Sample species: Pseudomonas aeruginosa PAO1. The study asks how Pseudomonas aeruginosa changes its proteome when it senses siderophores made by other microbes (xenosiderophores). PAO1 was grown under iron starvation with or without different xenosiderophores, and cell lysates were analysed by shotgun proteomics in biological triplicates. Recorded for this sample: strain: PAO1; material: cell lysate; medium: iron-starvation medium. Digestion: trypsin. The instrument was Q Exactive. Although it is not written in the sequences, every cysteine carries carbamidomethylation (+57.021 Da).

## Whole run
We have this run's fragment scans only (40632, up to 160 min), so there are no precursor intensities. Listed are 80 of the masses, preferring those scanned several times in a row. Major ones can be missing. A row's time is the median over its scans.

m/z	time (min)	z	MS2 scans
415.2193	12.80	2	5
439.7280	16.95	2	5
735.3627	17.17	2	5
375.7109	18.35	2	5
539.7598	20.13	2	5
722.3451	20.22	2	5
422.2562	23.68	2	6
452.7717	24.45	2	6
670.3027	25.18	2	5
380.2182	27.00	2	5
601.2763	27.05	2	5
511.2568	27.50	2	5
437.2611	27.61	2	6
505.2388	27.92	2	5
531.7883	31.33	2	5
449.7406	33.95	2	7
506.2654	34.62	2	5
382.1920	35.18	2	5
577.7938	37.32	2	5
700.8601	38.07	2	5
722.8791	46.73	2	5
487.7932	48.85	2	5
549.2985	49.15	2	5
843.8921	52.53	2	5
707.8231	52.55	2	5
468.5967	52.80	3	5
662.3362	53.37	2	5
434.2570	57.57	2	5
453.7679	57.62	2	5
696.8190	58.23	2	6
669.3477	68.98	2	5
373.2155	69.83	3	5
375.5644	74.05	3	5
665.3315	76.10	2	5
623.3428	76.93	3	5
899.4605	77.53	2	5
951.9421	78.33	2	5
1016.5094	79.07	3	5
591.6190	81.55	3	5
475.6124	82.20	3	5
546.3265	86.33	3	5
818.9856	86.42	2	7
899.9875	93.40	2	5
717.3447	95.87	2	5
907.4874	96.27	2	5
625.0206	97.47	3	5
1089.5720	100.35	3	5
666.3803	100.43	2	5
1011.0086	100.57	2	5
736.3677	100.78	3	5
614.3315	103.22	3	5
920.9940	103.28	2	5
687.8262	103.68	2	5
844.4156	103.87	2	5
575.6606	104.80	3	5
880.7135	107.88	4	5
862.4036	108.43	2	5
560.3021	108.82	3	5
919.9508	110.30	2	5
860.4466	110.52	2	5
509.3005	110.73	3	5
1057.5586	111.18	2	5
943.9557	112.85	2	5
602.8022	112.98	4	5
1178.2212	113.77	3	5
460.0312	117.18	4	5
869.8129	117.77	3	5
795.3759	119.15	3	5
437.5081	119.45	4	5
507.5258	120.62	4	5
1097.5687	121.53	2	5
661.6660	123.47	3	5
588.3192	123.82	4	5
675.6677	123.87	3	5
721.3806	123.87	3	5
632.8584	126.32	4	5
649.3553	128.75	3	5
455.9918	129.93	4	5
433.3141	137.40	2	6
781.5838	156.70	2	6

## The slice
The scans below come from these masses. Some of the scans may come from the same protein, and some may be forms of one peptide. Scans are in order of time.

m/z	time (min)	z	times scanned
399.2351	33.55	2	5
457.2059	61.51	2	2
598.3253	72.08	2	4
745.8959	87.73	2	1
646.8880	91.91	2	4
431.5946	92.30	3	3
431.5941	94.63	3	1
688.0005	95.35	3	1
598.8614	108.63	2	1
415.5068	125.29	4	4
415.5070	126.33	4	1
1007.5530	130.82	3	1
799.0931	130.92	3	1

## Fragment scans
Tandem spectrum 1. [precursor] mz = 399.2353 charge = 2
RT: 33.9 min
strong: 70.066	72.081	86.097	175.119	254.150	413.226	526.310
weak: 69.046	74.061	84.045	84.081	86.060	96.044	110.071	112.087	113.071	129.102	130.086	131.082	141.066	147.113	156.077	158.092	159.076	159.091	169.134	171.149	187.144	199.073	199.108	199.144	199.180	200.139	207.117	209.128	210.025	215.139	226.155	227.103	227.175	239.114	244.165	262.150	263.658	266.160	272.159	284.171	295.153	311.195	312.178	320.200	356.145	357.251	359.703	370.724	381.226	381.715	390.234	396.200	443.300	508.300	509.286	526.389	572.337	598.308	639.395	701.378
Match: GTLLTHR
ID confidence: confident, 99%
Marked peaks: [(175.119, "y1"), (312.178, "y2"), (413.226, "y3"), (526.310, "y4"), (263.658, "y4(2+)"), (639.395, "y5"), (320.200, "y5(2+)"), (370.724, "y6(2+)"), (159.076, "b2"), (272.159, "b3"), (158.092, "y1-17"), (295.153, "y2-17"), (396.200, "y3-17"), (508.300, "y4-18"), (509.286, "y4-17"), (311.195, "y5-18(2+)"), (141.066, "b2-18"), (254.150, "b3-18"), (131.082, "a2"), (244.165, "a3"), (390.234, "precursor-18(2+)"), (187.144, "internal-TL-28"), (199.180, "internal-LL-28"), (215.139, "internal-TL"), (227.175, "internal-LL"), (239.114, "internal-TH"), (74.061, "imm(T)"), (86.097, "imm(L/I)"), (110.071, "imm(H)"), (112.087, "imm(R-17)")]

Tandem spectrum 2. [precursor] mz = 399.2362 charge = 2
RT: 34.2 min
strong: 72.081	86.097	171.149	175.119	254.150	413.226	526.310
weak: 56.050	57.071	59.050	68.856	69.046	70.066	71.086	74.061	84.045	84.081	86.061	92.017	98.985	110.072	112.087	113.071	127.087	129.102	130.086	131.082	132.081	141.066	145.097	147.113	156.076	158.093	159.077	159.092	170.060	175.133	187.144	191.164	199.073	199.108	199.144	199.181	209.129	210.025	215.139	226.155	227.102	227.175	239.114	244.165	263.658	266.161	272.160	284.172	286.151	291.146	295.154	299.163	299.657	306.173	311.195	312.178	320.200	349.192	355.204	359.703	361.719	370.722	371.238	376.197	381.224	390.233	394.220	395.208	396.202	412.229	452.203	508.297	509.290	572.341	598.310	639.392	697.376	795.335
Same precursor as scan 1 and at about the same time. Shared peaks include scan 1's y1, y2, y3, y4, y4(2+), y5, y5(2+) and y6(2+).
Match: GTLLTHR
ID confidence: confident, 99%
Marked peaks: [(175.119, "y1"), (312.178, "y2"), (413.226, "y3"), (526.310, "y4"), (263.658, "y4(2+)"), (639.392, "y5"), (320.200, "y5(2+)"), (370.722, "y6(2+)"), (159.077, "b2"), (272.160, "b3"), (158.093, "y1-17"), (295.154, "y2-17"), (396.202, "y3-17"), (508.297, "y4-18"), (311.195, "y5-18(2+)"), (361.719, "y6-18(2+)"), (141.066, "b2-18"), (254.150, "b3-18"), (131.082, "a2"), (244.165, "a3"), (390.233, "precursor-18(2+)"), (187.144, "internal-TL-28"), (199.181, "internal-LL-28"), (215.139, "internal-TL"), (227.175, "internal-LL"), (239.114, "internal-TH"), (74.061, "imm(T)"), (86.097, "imm(L/I)"), (110.072, "imm(H)"), (112.087, "imm(R-17)")]

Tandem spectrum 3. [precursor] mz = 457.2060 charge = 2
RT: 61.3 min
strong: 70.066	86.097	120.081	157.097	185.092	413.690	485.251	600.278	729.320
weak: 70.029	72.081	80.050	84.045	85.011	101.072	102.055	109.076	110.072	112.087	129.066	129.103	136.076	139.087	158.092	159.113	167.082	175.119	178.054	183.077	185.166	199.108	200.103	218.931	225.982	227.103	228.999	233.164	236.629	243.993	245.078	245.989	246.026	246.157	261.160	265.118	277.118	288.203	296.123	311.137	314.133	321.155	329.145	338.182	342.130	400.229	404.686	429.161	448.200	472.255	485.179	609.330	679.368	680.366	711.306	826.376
Match: SPEDFYR
ID confidence: confident, 99%
Marked peaks: [(175.119, "y1"), (338.182, "y2"), (485.251, "y3"), (600.278, "y4"), (729.320, "y5"), (826.376, "y6"), (413.690, "y6(2+)"), (185.092, "b2"), (314.133, "b3"), (429.161, "b4"), (158.092, "y1-17"), (321.155, "y2-17"), (711.306, "y5-18"), (404.686, "y6-18(2+)"), (167.082, "b2-18"), (296.123, "b3-18"), (157.097, "a2"), (448.200, "precursor-18(2+)"), (199.108, "internal-PE-28"), (227.103, "internal-PE"), (245.078, "internal-ED"), (311.137, "internal-FY"), (342.130, "internal-PED"), (70.066, "imm(P)"), (84.045, "imm(E-18)"), (102.055, "imm(E)"), (112.087, "imm(R-17)"), (120.081, "imm(F)"), (136.076, "imm(Y)")]

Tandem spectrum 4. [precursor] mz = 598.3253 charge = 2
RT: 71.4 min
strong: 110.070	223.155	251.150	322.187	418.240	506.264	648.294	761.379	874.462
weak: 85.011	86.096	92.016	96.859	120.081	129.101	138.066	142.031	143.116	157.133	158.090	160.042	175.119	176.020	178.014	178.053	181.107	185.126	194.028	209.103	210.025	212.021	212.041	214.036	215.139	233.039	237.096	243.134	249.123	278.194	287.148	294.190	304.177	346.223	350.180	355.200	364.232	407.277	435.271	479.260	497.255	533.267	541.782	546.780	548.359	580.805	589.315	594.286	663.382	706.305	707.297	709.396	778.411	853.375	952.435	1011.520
Match: LAHILDDSGVR
ID confidence: confident, 99%
Marked peaks: [(175.119, "y1"), (418.240, "y4"), (533.267, "y5"), (648.294, "y6"), (761.379, "y7"), (874.462, "y8"), (1011.520, "y9"), (506.264, "y9(2+)"), (541.782, "y10(2+)"), (185.126, "b2"), (322.187, "b3"), (435.271, "b4"), (548.359, "b5"), (663.382, "b6"), (778.411, "b7"), (158.090, "y1-17"), (497.255, "y9-18(2+)"), (304.177, "b3-18"), (157.133, "a2"), (294.190, "a3"), (407.277, "a4"), (589.315, "precursor-18(2+)"), (181.107, "internal-AH-28"), (209.103, "internal-AH"), (223.155, "internal-HI-28"), (251.150, "internal-HI"), (364.232, "internal-HIL"), (479.260, "internal-HILD"), (86.096, "imm(L/I)"), (110.070, "imm(H)")]

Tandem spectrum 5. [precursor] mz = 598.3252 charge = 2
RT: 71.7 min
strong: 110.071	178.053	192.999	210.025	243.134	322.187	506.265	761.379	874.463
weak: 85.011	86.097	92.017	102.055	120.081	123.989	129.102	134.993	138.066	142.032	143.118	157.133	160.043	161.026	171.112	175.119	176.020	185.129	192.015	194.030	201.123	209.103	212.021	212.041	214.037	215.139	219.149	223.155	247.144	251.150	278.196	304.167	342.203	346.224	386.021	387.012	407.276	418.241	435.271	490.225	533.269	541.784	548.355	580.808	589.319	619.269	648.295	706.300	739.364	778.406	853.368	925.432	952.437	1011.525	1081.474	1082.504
Same precursor as scan 4 and at about the same time. Shared peaks include that scan's y4, y5, y6, y7, y8, y9, y9(2+) and y10(2+).
Match: LAHILDDSGVR
ID confidence: confident, 99%
Marked peaks: [(175.119, "y1"), (418.241, "y4"), (533.269, "y5"), (648.295, "y6"), (761.379, "y7"), (874.463, "y8"), (1011.525, "y9"), (506.265, "y9(2+)"), (541.784, "y10(2+)"), (185.129, "b2"), (322.187, "b3"), (435.271, "b4"), (548.355, "b5"), (778.406, "b7"), (157.133, "a2"), (407.276, "a4"), (589.319, "precursor-18(2+)"), (209.103, "internal-AH"), (223.155, "internal-HI-28"), (251.150, "internal-HI"), (342.203, "internal-ILD"), (86.097, "imm(L/I)"), (110.071, "imm(H)")]

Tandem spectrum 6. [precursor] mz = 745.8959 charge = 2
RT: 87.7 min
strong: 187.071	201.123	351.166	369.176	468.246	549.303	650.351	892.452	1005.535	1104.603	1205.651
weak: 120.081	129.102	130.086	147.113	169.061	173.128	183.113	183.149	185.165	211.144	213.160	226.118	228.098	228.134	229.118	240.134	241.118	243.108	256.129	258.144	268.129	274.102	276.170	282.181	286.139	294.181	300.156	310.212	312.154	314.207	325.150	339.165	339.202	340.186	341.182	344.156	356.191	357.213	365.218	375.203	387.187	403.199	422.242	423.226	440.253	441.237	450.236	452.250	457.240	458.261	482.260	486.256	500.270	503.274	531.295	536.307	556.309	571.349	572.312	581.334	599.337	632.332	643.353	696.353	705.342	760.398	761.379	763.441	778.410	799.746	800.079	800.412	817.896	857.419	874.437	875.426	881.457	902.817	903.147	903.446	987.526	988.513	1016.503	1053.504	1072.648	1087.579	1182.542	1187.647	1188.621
Match: EGVTVLNQTPSAFK
ID confidence: confident, 99%
Marked peaks: [(147.113, "y1"), (294.181, "y2"), (365.218, "y3"), (452.250, "y4"), (549.303, "y5"), (650.351, "y6"), (778.410, "y7"), (892.452, "y8"), (1005.535, "y9"), (503.274, "y9(2+)"), (1104.603, "y10"), (1205.651, "y11"), (187.071, "b2"), (286.139, "b3"), (387.187, "b4"), (486.256, "b5"), (599.337, "b6"), (129.102, "y1-18"), (130.086, "y1-17"), (276.170, "y2-18"), (531.295, "y5-18"), (760.398, "y7-18"), (761.379, "y7-17"), (874.437, "y8-18"), (875.426, "y8-17"), (987.526, "y9-18"), (988.513, "y9-17"), (1087.579, "y10-17"), (1187.647, "y11-18"), (1188.621, "y11-17"), (169.061, "b2-18"), (268.129, "b3-18"), (369.176, "b4-18"), (468.246, "b5-18"), (581.334, "b6-18"), (696.353, "b7-17"), (258.144, "a3"), (458.261, "a5"), (173.128, "internal-VT-28"), (183.113, "internal-VT-18"), (185.165, "internal-VL-28"), (201.123, "internal-VT"), (213.160, "internal-VL"), (228.134, "internal-LN"), (243.108, "internal-NQ"), (256.129, "internal-PSA"), (314.207, "internal-TVL"), (344.156, "internal-NQT"), (356.191, "internal-LNQ"), (357.213, "internal-GVTV"), (403.199, "internal-PSAF"), (457.240, "internal-LNQT"), (120.081, "imm(F)")]
Likely co-fragmented peptide: DGTPIVPIREVPAPQGAVEGDHTAPTQAR/4 at m/z 745.64, with b3 274.102, y5 572.312, y6 643.353, y8 881.457, y10 1053.504, y11 1182.542

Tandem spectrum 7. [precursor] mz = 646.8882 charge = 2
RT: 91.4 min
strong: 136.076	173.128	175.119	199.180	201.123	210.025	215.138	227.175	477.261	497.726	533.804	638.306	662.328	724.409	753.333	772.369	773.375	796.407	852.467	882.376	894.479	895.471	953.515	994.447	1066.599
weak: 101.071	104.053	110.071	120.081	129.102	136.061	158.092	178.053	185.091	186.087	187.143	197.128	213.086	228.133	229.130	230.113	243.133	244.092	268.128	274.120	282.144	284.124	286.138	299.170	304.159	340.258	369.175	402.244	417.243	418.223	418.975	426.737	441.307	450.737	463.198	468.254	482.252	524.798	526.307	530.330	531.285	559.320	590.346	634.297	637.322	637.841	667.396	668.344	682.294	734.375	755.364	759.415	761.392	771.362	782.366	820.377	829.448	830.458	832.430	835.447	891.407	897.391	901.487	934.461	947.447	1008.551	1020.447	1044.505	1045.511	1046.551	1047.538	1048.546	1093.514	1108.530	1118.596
Match: LLLTQGHLLER
ID confidence: confident, 99%
Marked peaks: [(175.119, "y1"), (304.159, "y2"), (417.243, "y3"), (530.330, "y4"), (724.409, "y6"), (852.467, "y7"), (426.737, "y7(2+)"), (953.515, "y8"), (477.261, "y8(2+)"), (1066.599, "y9"), (533.804, "y9(2+)"), (590.346, "y10(2+)"), (227.175, "b2"), (340.258, "b3"), (441.307, "b4"), (158.092, "y1-17"), (835.447, "y7-17"), (418.223, "y7-17(2+)"), (468.254, "y8-18(2+)"), (524.798, "y9-18(2+)"), (199.180, "a2"), (186.087, "internal-QG"), (187.143, "internal-LT-28"), (197.128, "internal-LT-18"), (215.138, "internal-LT"), (230.113, "internal-TQ"), (243.133, "internal-LE"), (101.071, "imm(Q)"), (110.071, "imm(H)")]
Likely co-fragmented peptide: SLVPDDDYLTR/2 at m/z 647.32, with b2 201.123, y6 782.366, y7 897.391, y8 994.447, y9 1093.514

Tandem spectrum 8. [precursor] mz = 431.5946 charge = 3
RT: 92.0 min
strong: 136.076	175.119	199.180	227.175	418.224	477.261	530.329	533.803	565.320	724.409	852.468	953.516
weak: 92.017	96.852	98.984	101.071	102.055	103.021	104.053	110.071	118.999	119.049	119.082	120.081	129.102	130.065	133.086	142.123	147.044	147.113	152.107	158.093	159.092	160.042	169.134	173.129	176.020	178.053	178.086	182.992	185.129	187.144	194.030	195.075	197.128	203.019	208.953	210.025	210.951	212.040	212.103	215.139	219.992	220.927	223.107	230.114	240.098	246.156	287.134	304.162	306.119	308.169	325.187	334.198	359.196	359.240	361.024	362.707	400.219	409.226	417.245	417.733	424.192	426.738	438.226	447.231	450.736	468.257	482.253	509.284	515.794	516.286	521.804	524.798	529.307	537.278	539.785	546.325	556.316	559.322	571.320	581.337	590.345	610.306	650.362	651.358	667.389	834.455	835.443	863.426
Same neutral mass as scan 7, at another charge. Shared peaks include that scan's y4, y6, y7, y7(2+), y8, y8(2+), y9(2+) and y10(2+).
Match: LLLTQGHLLER
ID confidence: confident, 99%
Marked peaks: [(175.119, "y1"), (304.162, "y2"), (417.245, "y3"), (530.329, "y4"), (667.389, "y5"), (334.198, "y5(2+)"), (724.409, "y6"), (362.707, "y6(2+)"), (852.468, "y7"), (426.738, "y7(2+)"), (953.516, "y8"), (477.261, "y8(2+)"), (533.803, "y9(2+)"), (590.345, "y10(2+)"), (227.175, "b2"), (158.093, "y1-17"), (287.134, "y2-17"), (400.219, "y3-17"), (650.362, "y5-17"), (834.455, "y7-18"), (835.443, "y7-17"), (417.733, "y7-18(2+)"), (418.224, "y7-17(2+)"), (468.257, "y8-18(2+)"), (524.798, "y9-18(2+)"), (581.337, "y10-18(2+)"), (199.180, "a2"), (187.144, "internal-LT-28"), (197.128, "internal-LT-18"), (212.103, "internal-TQ-18"), (215.139, "internal-LT"), (230.114, "internal-TQ"), (308.169, "internal-GHL"), (424.192, "internal-TQGH"), (101.071, "imm(Q)"), (102.055, "imm(E)"), (110.071, "imm(H)")]

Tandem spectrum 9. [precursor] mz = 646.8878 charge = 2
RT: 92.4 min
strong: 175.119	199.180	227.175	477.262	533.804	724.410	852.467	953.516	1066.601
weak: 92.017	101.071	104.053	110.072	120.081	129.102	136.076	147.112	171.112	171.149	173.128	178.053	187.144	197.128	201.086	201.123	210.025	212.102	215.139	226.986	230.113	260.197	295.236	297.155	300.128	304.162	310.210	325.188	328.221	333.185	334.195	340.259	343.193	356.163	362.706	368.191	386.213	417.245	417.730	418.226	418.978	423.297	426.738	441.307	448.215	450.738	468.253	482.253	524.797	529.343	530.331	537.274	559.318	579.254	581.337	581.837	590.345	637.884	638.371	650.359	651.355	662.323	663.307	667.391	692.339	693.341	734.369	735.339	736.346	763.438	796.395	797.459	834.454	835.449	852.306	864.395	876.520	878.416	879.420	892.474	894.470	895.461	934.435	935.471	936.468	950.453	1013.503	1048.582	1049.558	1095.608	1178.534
Same precursor as scan 7. Recurring here: scan 7's y6, y7, y7(2+), y8, y8(2+), y9, y9(2+) and y10(2+).
Match: LLLTQGHLLER
ID confidence: confident, 99%
Marked peaks: [(175.119, "y1"), (304.162, "y2"), (417.245, "y3"), (530.331, "y4"), (667.391, "y5"), (334.195, "y5(2+)"), (724.410, "y6"), (362.706, "y6(2+)"), (852.467, "y7"), (426.738, "y7(2+)"), (953.516, "y8"), (477.262, "y8(2+)"), (1066.601, "y9"), (533.804, "y9(2+)"), (590.345, "y10(2+)"), (227.175, "b2"), (340.259, "b3"), (441.307, "b4"), (650.359, "y5-17"), (834.454, "y7-18"), (835.449, "y7-17"), (417.730, "y7-18(2+)"), (418.226, "y7-17(2+)"), (468.253, "y8-18(2+)"), (1048.582, "y9-18"), (524.797, "y9-18(2+)"), (581.337, "y10-18(2+)"), (581.837, "y10-17(2+)"), (423.297, "b4-18"), (199.180, "a2"), (637.884, "precursor-18(2+)"), (638.371, "precursor-17(2+)"), (187.144, "internal-LT-28"), (197.128, "internal-LT-18"), (212.102, "internal-TQ-18"), (215.139, "internal-LT"), (230.113, "internal-TQ"), (310.210, "internal-LLT-18"), (328.221, "internal-LLT"), (101.071, "imm(Q)"), (110.072, "imm(H)")]
Likely co-fragmented peptide: IGGNAWLMDSAR/2 at m/z 645.82, with b2 171.112, y3 333.185, y4 448.215, y5 579.254, y6 692.339, y7 878.416

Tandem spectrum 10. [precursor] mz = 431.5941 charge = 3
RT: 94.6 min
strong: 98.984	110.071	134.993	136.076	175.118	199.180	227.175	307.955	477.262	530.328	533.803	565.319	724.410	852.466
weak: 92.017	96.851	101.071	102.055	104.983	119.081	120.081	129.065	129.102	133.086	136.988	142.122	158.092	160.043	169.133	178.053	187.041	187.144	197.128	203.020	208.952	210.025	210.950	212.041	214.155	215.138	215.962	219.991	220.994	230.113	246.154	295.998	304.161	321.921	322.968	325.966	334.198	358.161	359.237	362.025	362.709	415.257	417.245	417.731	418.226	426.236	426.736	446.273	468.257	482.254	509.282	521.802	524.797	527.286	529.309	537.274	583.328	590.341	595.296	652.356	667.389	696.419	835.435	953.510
Same neutral mass as scan 9, at another charge, but 2 min later. Recurring here: that scan's y6, y6(2+), y7, y7(2+), y8, y8(2+), y9(2+) and y10(2+).
Match: LLLTQGHLLER
ID confidence: confident, 99%
Marked peaks: [(175.118, "y1"), (304.161, "y2"), (417.245, "y3"), (530.328, "y4"), (667.389, "y5"), (334.198, "y5(2+)"), (724.410, "y6"), (362.709, "y6(2+)"), (852.466, "y7"), (426.736, "y7(2+)"), (953.510, "y8"), (477.262, "y8(2+)"), (533.803, "y9(2+)"), (590.341, "y10(2+)"), (227.175, "b2"), (158.092, "y1-17"), (835.435, "y7-17"), (417.731, "y7-18(2+)"), (418.226, "y7-17(2+)"), (468.257, "y8-18(2+)"), (524.797, "y9-18(2+)"), (199.180, "a2"), (187.144, "internal-LT-28"), (197.128, "internal-LT-18"), (215.138, "internal-LT"), (230.113, "internal-TQ"), (101.071, "imm(Q)"), (102.055, "imm(E)"), (110.071, "imm(H)")]

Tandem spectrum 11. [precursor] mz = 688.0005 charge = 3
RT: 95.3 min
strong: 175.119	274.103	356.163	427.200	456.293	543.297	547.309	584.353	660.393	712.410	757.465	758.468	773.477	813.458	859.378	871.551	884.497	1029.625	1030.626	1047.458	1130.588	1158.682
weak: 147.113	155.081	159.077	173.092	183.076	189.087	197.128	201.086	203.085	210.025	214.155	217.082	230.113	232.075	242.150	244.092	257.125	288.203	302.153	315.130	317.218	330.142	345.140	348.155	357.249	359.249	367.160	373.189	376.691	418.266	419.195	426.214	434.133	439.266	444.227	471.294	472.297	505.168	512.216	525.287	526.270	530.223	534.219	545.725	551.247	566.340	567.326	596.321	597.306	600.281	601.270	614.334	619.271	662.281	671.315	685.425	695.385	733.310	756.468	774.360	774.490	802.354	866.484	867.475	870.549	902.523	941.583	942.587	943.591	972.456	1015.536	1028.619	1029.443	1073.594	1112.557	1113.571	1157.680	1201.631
Match: QLMAVACSADMATQQPALR
ID confidence: confident, 99%
Marked peaks: [(175.119, "y1"), (288.203, "y2"), (456.293, "y4"), (584.353, "y5"), (712.410, "y6"), (813.458, "y7"), (884.497, "y8"), (1015.536, "y9"), (242.150, "b2"), (373.189, "b3"), (444.227, "b4"), (543.297, "b5"), (614.334, "b6"), (774.360, "b7"), (1047.458, "b10"), (439.266, "y4-17"), (567.326, "y5-17"), (695.385, "y6-17"), (866.484, "y8-18"), (867.475, "y8-17"), (1112.557, "y10-18"), (356.163, "b3-17"), (426.214, "b4-18"), (427.200, "b4-17"), (525.287, "b5-18"), (526.270, "b5-17"), (596.321, "b6-18"), (597.306, "b6-17"), (1029.443, "b10-18"), (214.155, "a2"), (155.081, "internal-AT-18"), (159.077, "internal-SA"), (173.092, "internal-AT"), (203.085, "internal-MA"), (230.113, "internal-TQ"), (232.075, "internal-AC"), (257.125, "internal-QQ"), (274.103, "internal-SAD"), (302.153, "internal-MAV"), (434.133, "internal-CSAD")]
Likely co-fragmented peptide: EAPSYADQAGGNELLETGIK/3 at m/z 688.34, with y1 147.113, b2 201.086, y3 317.218, y4 418.266, y5 547.309, b6 619.271, y6 660.393, y7 773.477, y8 902.523

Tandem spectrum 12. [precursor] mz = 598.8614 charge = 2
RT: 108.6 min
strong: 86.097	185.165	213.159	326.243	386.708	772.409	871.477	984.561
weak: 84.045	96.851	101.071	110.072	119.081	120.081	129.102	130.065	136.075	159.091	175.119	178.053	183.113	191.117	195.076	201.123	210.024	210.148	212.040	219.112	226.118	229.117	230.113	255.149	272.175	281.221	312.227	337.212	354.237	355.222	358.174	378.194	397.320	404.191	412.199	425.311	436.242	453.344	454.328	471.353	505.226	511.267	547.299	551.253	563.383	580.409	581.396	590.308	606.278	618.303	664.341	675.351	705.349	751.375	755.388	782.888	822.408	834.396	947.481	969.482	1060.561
Match: LVIVPQWVSR
ID confidence: confident, 99%
Marked peaks: [(175.119, "y1"), (547.299, "y4"), (675.351, "y5"), (772.409, "y6"), (386.708, "y6(2+)"), (871.477, "y7"), (436.242, "y7(2+)"), (984.561, "y8"), (213.159, "b2"), (326.243, "b3"), (425.311, "b4"), (755.388, "y6-17"), (378.194, "y6-17(2+)"), (185.165, "a2"), (397.320, "a4"), (226.118, "internal-PQ"), (312.227, "internal-VIV"), (412.199, "internal-PQW"), (511.267, "internal-VPQW"), (84.045, "imm(Q-17)"), (86.097, "imm(L/I)"), (101.071, "imm(Q)"), (159.091, "imm(W)")]
Likely co-fragmented peptide: EVFASLFNDR/2 at m/z 599.30, with b2 229.117, y3 404.191, y4 551.253, y5 664.341, y6 751.375, y7 822.408, y8 969.482

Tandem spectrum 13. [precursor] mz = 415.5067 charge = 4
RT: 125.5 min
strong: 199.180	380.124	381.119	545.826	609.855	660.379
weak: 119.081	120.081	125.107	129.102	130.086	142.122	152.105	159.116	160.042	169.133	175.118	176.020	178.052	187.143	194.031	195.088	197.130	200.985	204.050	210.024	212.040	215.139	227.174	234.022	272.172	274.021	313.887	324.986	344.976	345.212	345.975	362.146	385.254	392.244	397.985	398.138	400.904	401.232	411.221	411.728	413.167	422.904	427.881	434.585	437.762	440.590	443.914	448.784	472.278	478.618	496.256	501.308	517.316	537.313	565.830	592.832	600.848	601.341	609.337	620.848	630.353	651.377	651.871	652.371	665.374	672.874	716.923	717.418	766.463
Relative to scan 8, this peptide measures about 366.24 Da heavier. The peaks in common include that scan's b2 and y1. Shifted by that mass, divided by the ion's charge: scan 8's y5(2+) to 517.316 (y8(2+) here), y6(2+) to 545.826 (y9(2+) here), y7(2+) to 609.855 (y10(2+) here), y8(2+) to 660.379 (y11(2+) here), y9(2+) to 716.923 (y12(2+) here).
Match: LLLTQGHLLERLPR
ID confidence: confident, 99%
Marked peaks: [(175.118, "y1"), (272.172, "y2"), (385.254, "y3"), (392.244, "y6(2+)"), (448.784, "y7(2+)"), (517.316, "y8(2+)"), (345.212, "y8(3+)"), (545.826, "y9(2+)"), (609.855, "y10(2+)"), (660.379, "y11(2+)"), (440.590, "y11(3+)"), (716.923, "y12(2+)"), (227.174, "b2"), (766.463, "y6-17"), (537.313, "y9-17(2+)"), (600.848, "y10-18(2+)"), (601.341, "y10-17(2+)"), (651.377, "y11-18(2+)"), (651.871, "y11-17(2+)"), (199.180, "a2"), (187.143, "internal-LT-28"), (195.088, "internal-GH"), (197.130, "internal-LT-18"), (215.139, "internal-LT"), (652.371, "y11-17(2+) isotope")]

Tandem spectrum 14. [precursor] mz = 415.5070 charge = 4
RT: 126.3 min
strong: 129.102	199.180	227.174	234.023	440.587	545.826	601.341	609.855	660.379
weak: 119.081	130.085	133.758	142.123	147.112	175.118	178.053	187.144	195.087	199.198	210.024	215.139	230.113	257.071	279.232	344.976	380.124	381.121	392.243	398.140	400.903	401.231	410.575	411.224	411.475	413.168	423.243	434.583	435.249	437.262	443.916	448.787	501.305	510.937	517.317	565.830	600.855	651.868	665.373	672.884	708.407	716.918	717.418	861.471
Same precursor as scan 13. Shared peaks include scan 13's y6(2+), y7(2+), y8(2+), y9(2+), y10(2+), y11(2+), y11(3+) and y12(2+).
Match: LLLTQGHLLERLPR
ID confidence: confident, 99%
Marked peaks: [(175.118, "y1"), (392.243, "y6(2+)"), (448.787, "y7(2+)"), (517.317, "y8(2+)"), (545.826, "y9(2+)"), (609.855, "y10(2+)"), (660.379, "y11(2+)"), (440.587, "y11(3+)"), (716.918, "y12(2+)"), (227.174, "b2"), (600.855, "y10-18(2+)"), (601.341, "y10-17(2+)"), (651.868, "y11-17(2+)"), (708.407, "y12-17(2+)"), (199.180, "a2"), (187.144, "internal-LT-28"), (195.087, "internal-GH"), (215.139, "internal-LT"), (230.113, "internal-TQ"), (717.418, "y12(2+) isotope")]

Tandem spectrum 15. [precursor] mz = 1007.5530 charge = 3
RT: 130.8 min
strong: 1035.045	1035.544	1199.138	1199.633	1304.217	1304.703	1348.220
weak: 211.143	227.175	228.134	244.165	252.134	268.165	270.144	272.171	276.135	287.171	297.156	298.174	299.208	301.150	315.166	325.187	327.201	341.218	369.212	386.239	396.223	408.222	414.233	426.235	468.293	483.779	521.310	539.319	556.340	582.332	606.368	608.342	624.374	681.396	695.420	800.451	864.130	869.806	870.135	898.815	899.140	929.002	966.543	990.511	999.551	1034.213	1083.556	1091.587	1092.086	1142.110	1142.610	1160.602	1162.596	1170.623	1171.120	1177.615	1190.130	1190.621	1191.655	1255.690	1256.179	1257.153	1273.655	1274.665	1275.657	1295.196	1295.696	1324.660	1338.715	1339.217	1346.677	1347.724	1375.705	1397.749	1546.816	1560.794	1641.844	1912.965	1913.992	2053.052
Match: GGLVSPIGGTIPDLSWYILDRDLNPVPR
ID confidence: fairly confident, 90%
Marked peaks: [(272.171, "y2"), (468.293, "y4"), (582.332, "y5"), (695.420, "y6"), (966.543, "y8"), (483.779, "y8(2+)"), (929.002, "y15(2+)"), (1035.045, "y17(2+)"), (1091.587, "y18(2+)"), (1142.110, "y19(2+)"), (1170.623, "y20(2+)"), (1199.138, "y21(2+)"), (1255.690, "y22(2+)"), (1304.217, "y23(2+)"), (1347.724, "y24(2+)"), (228.134, "b3"), (327.201, "b4"), (414.233, "b5"), (624.374, "b7"), (681.396, "b8"), (1177.615, "y10-17"), (1190.130, "y21-18(2+)"), (1190.621, "y21-17(2+)"), (1295.196, "y23-18(2+)"), (1295.696, "y23-17(2+)"), (1338.715, "y24-18(2+)"), (1339.217, "y24-17(2+)"), (396.223, "b5-18"), (606.368, "b7-18"), (299.208, "a4"), (386.239, "a5"), (268.165, "internal-PIG"), (298.174, "internal-SPI"), (325.187, "internal-LNP"), (369.212, "internal-GTIP"), (408.222, "internal-NPVP"), (426.235, "internal-PIGGT"), (539.319, "internal-PIGGTI"), (1035.544, "y17(2+) isotope"), (1092.086, "y18(2+) isotope"), (1142.610, "y19(2+) isotope"), (1171.120, "y20(2+) isotope"), (1199.633, "y21(2+) isotope"), (1348.220, "y24(2+) isotope")]

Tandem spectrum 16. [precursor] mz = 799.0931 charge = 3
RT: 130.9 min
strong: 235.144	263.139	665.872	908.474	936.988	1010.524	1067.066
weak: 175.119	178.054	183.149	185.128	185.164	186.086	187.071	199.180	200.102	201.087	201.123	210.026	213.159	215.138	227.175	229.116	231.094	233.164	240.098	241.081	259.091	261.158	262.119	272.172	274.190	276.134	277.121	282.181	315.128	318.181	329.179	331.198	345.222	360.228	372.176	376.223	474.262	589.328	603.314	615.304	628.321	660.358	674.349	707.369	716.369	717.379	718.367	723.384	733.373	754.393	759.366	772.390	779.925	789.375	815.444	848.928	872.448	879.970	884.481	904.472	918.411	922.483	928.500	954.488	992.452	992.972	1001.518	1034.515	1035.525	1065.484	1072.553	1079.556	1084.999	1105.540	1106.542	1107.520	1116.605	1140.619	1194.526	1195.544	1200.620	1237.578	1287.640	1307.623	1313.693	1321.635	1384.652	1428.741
Match: YVIFGGEALDLQSLRPWFQR
ID confidence: confident, 99%
Marked peaks: [(175.119, "y1"), (733.373, "y5"), (665.872, "y10(2+)"), (723.384, "y11(2+)"), (779.925, "y12(2+)"), (815.444, "y13(2+)"), (879.970, "y14(2+)"), (908.474, "y15(2+)"), (936.988, "y16(2+)"), (1010.524, "y17(2+)"), (1067.066, "y18(2+)"), (1116.605, "y19(2+)"), (263.139, "b2"), (376.223, "b3"), (872.448, "y6-17"), (1200.620, "y9-17"), (1428.741, "y11-17"), (1001.518, "y17-18(2+)"), (235.144, "a2"), (185.128, "internal-AL"), (185.164, "internal-VI-28"), (187.071, "internal-GE"), (201.087, "internal-EA"), (201.123, "internal-SL"), (213.159, "internal-VI"), (229.116, "internal-LD"), (233.164, "internal-IF-28"), (261.158, "internal-IF"), (262.119, "internal-FGG"), (276.134, "internal-FQ"), (315.128, "internal-GGEA"), (318.181, "internal-IFG"), (329.179, "internal-LQS"), (360.228, "internal-VIF")]

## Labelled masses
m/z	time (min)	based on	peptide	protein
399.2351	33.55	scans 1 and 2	GTLLTHR	pvdD
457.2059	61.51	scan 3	SPEDFYR	pvdD
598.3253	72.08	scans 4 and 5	LAHILDDSGVR	pvdD
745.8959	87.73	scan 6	EGVTVLNQTPSAFK	pvdD
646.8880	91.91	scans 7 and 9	LLLTQGHLLER	pvdD
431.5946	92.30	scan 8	LLLTQGHLLER	pvdD
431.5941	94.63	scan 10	LLLTQGHLLER	pvdD
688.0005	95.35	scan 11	QLMAVACSADMATQQPALR	pvdD
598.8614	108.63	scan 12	LVIVPQWVSR	pvdD
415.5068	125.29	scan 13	LLLTQGHLLERLPR	pvdD
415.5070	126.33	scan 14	LLLTQGHLLERLPR	pvdD
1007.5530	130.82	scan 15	GGLVSPIGGTIPDLSWYILDRDLNPVPR	pvdD
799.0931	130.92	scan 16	YVIFGGEALDLQSLRPWFQR	pvdD

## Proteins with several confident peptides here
- Scans 1, 2, 3, 4, 5, 6, 7, 8, 9, 10, 11, 12, 13, 14, 15 and 16: 10 peptides of Pyoverdine synthetase D (pvdD, Q9I182). These scans cover residues 591-615, 661-667, 713-729, 734-786 and 819-846 of its 2448 residues.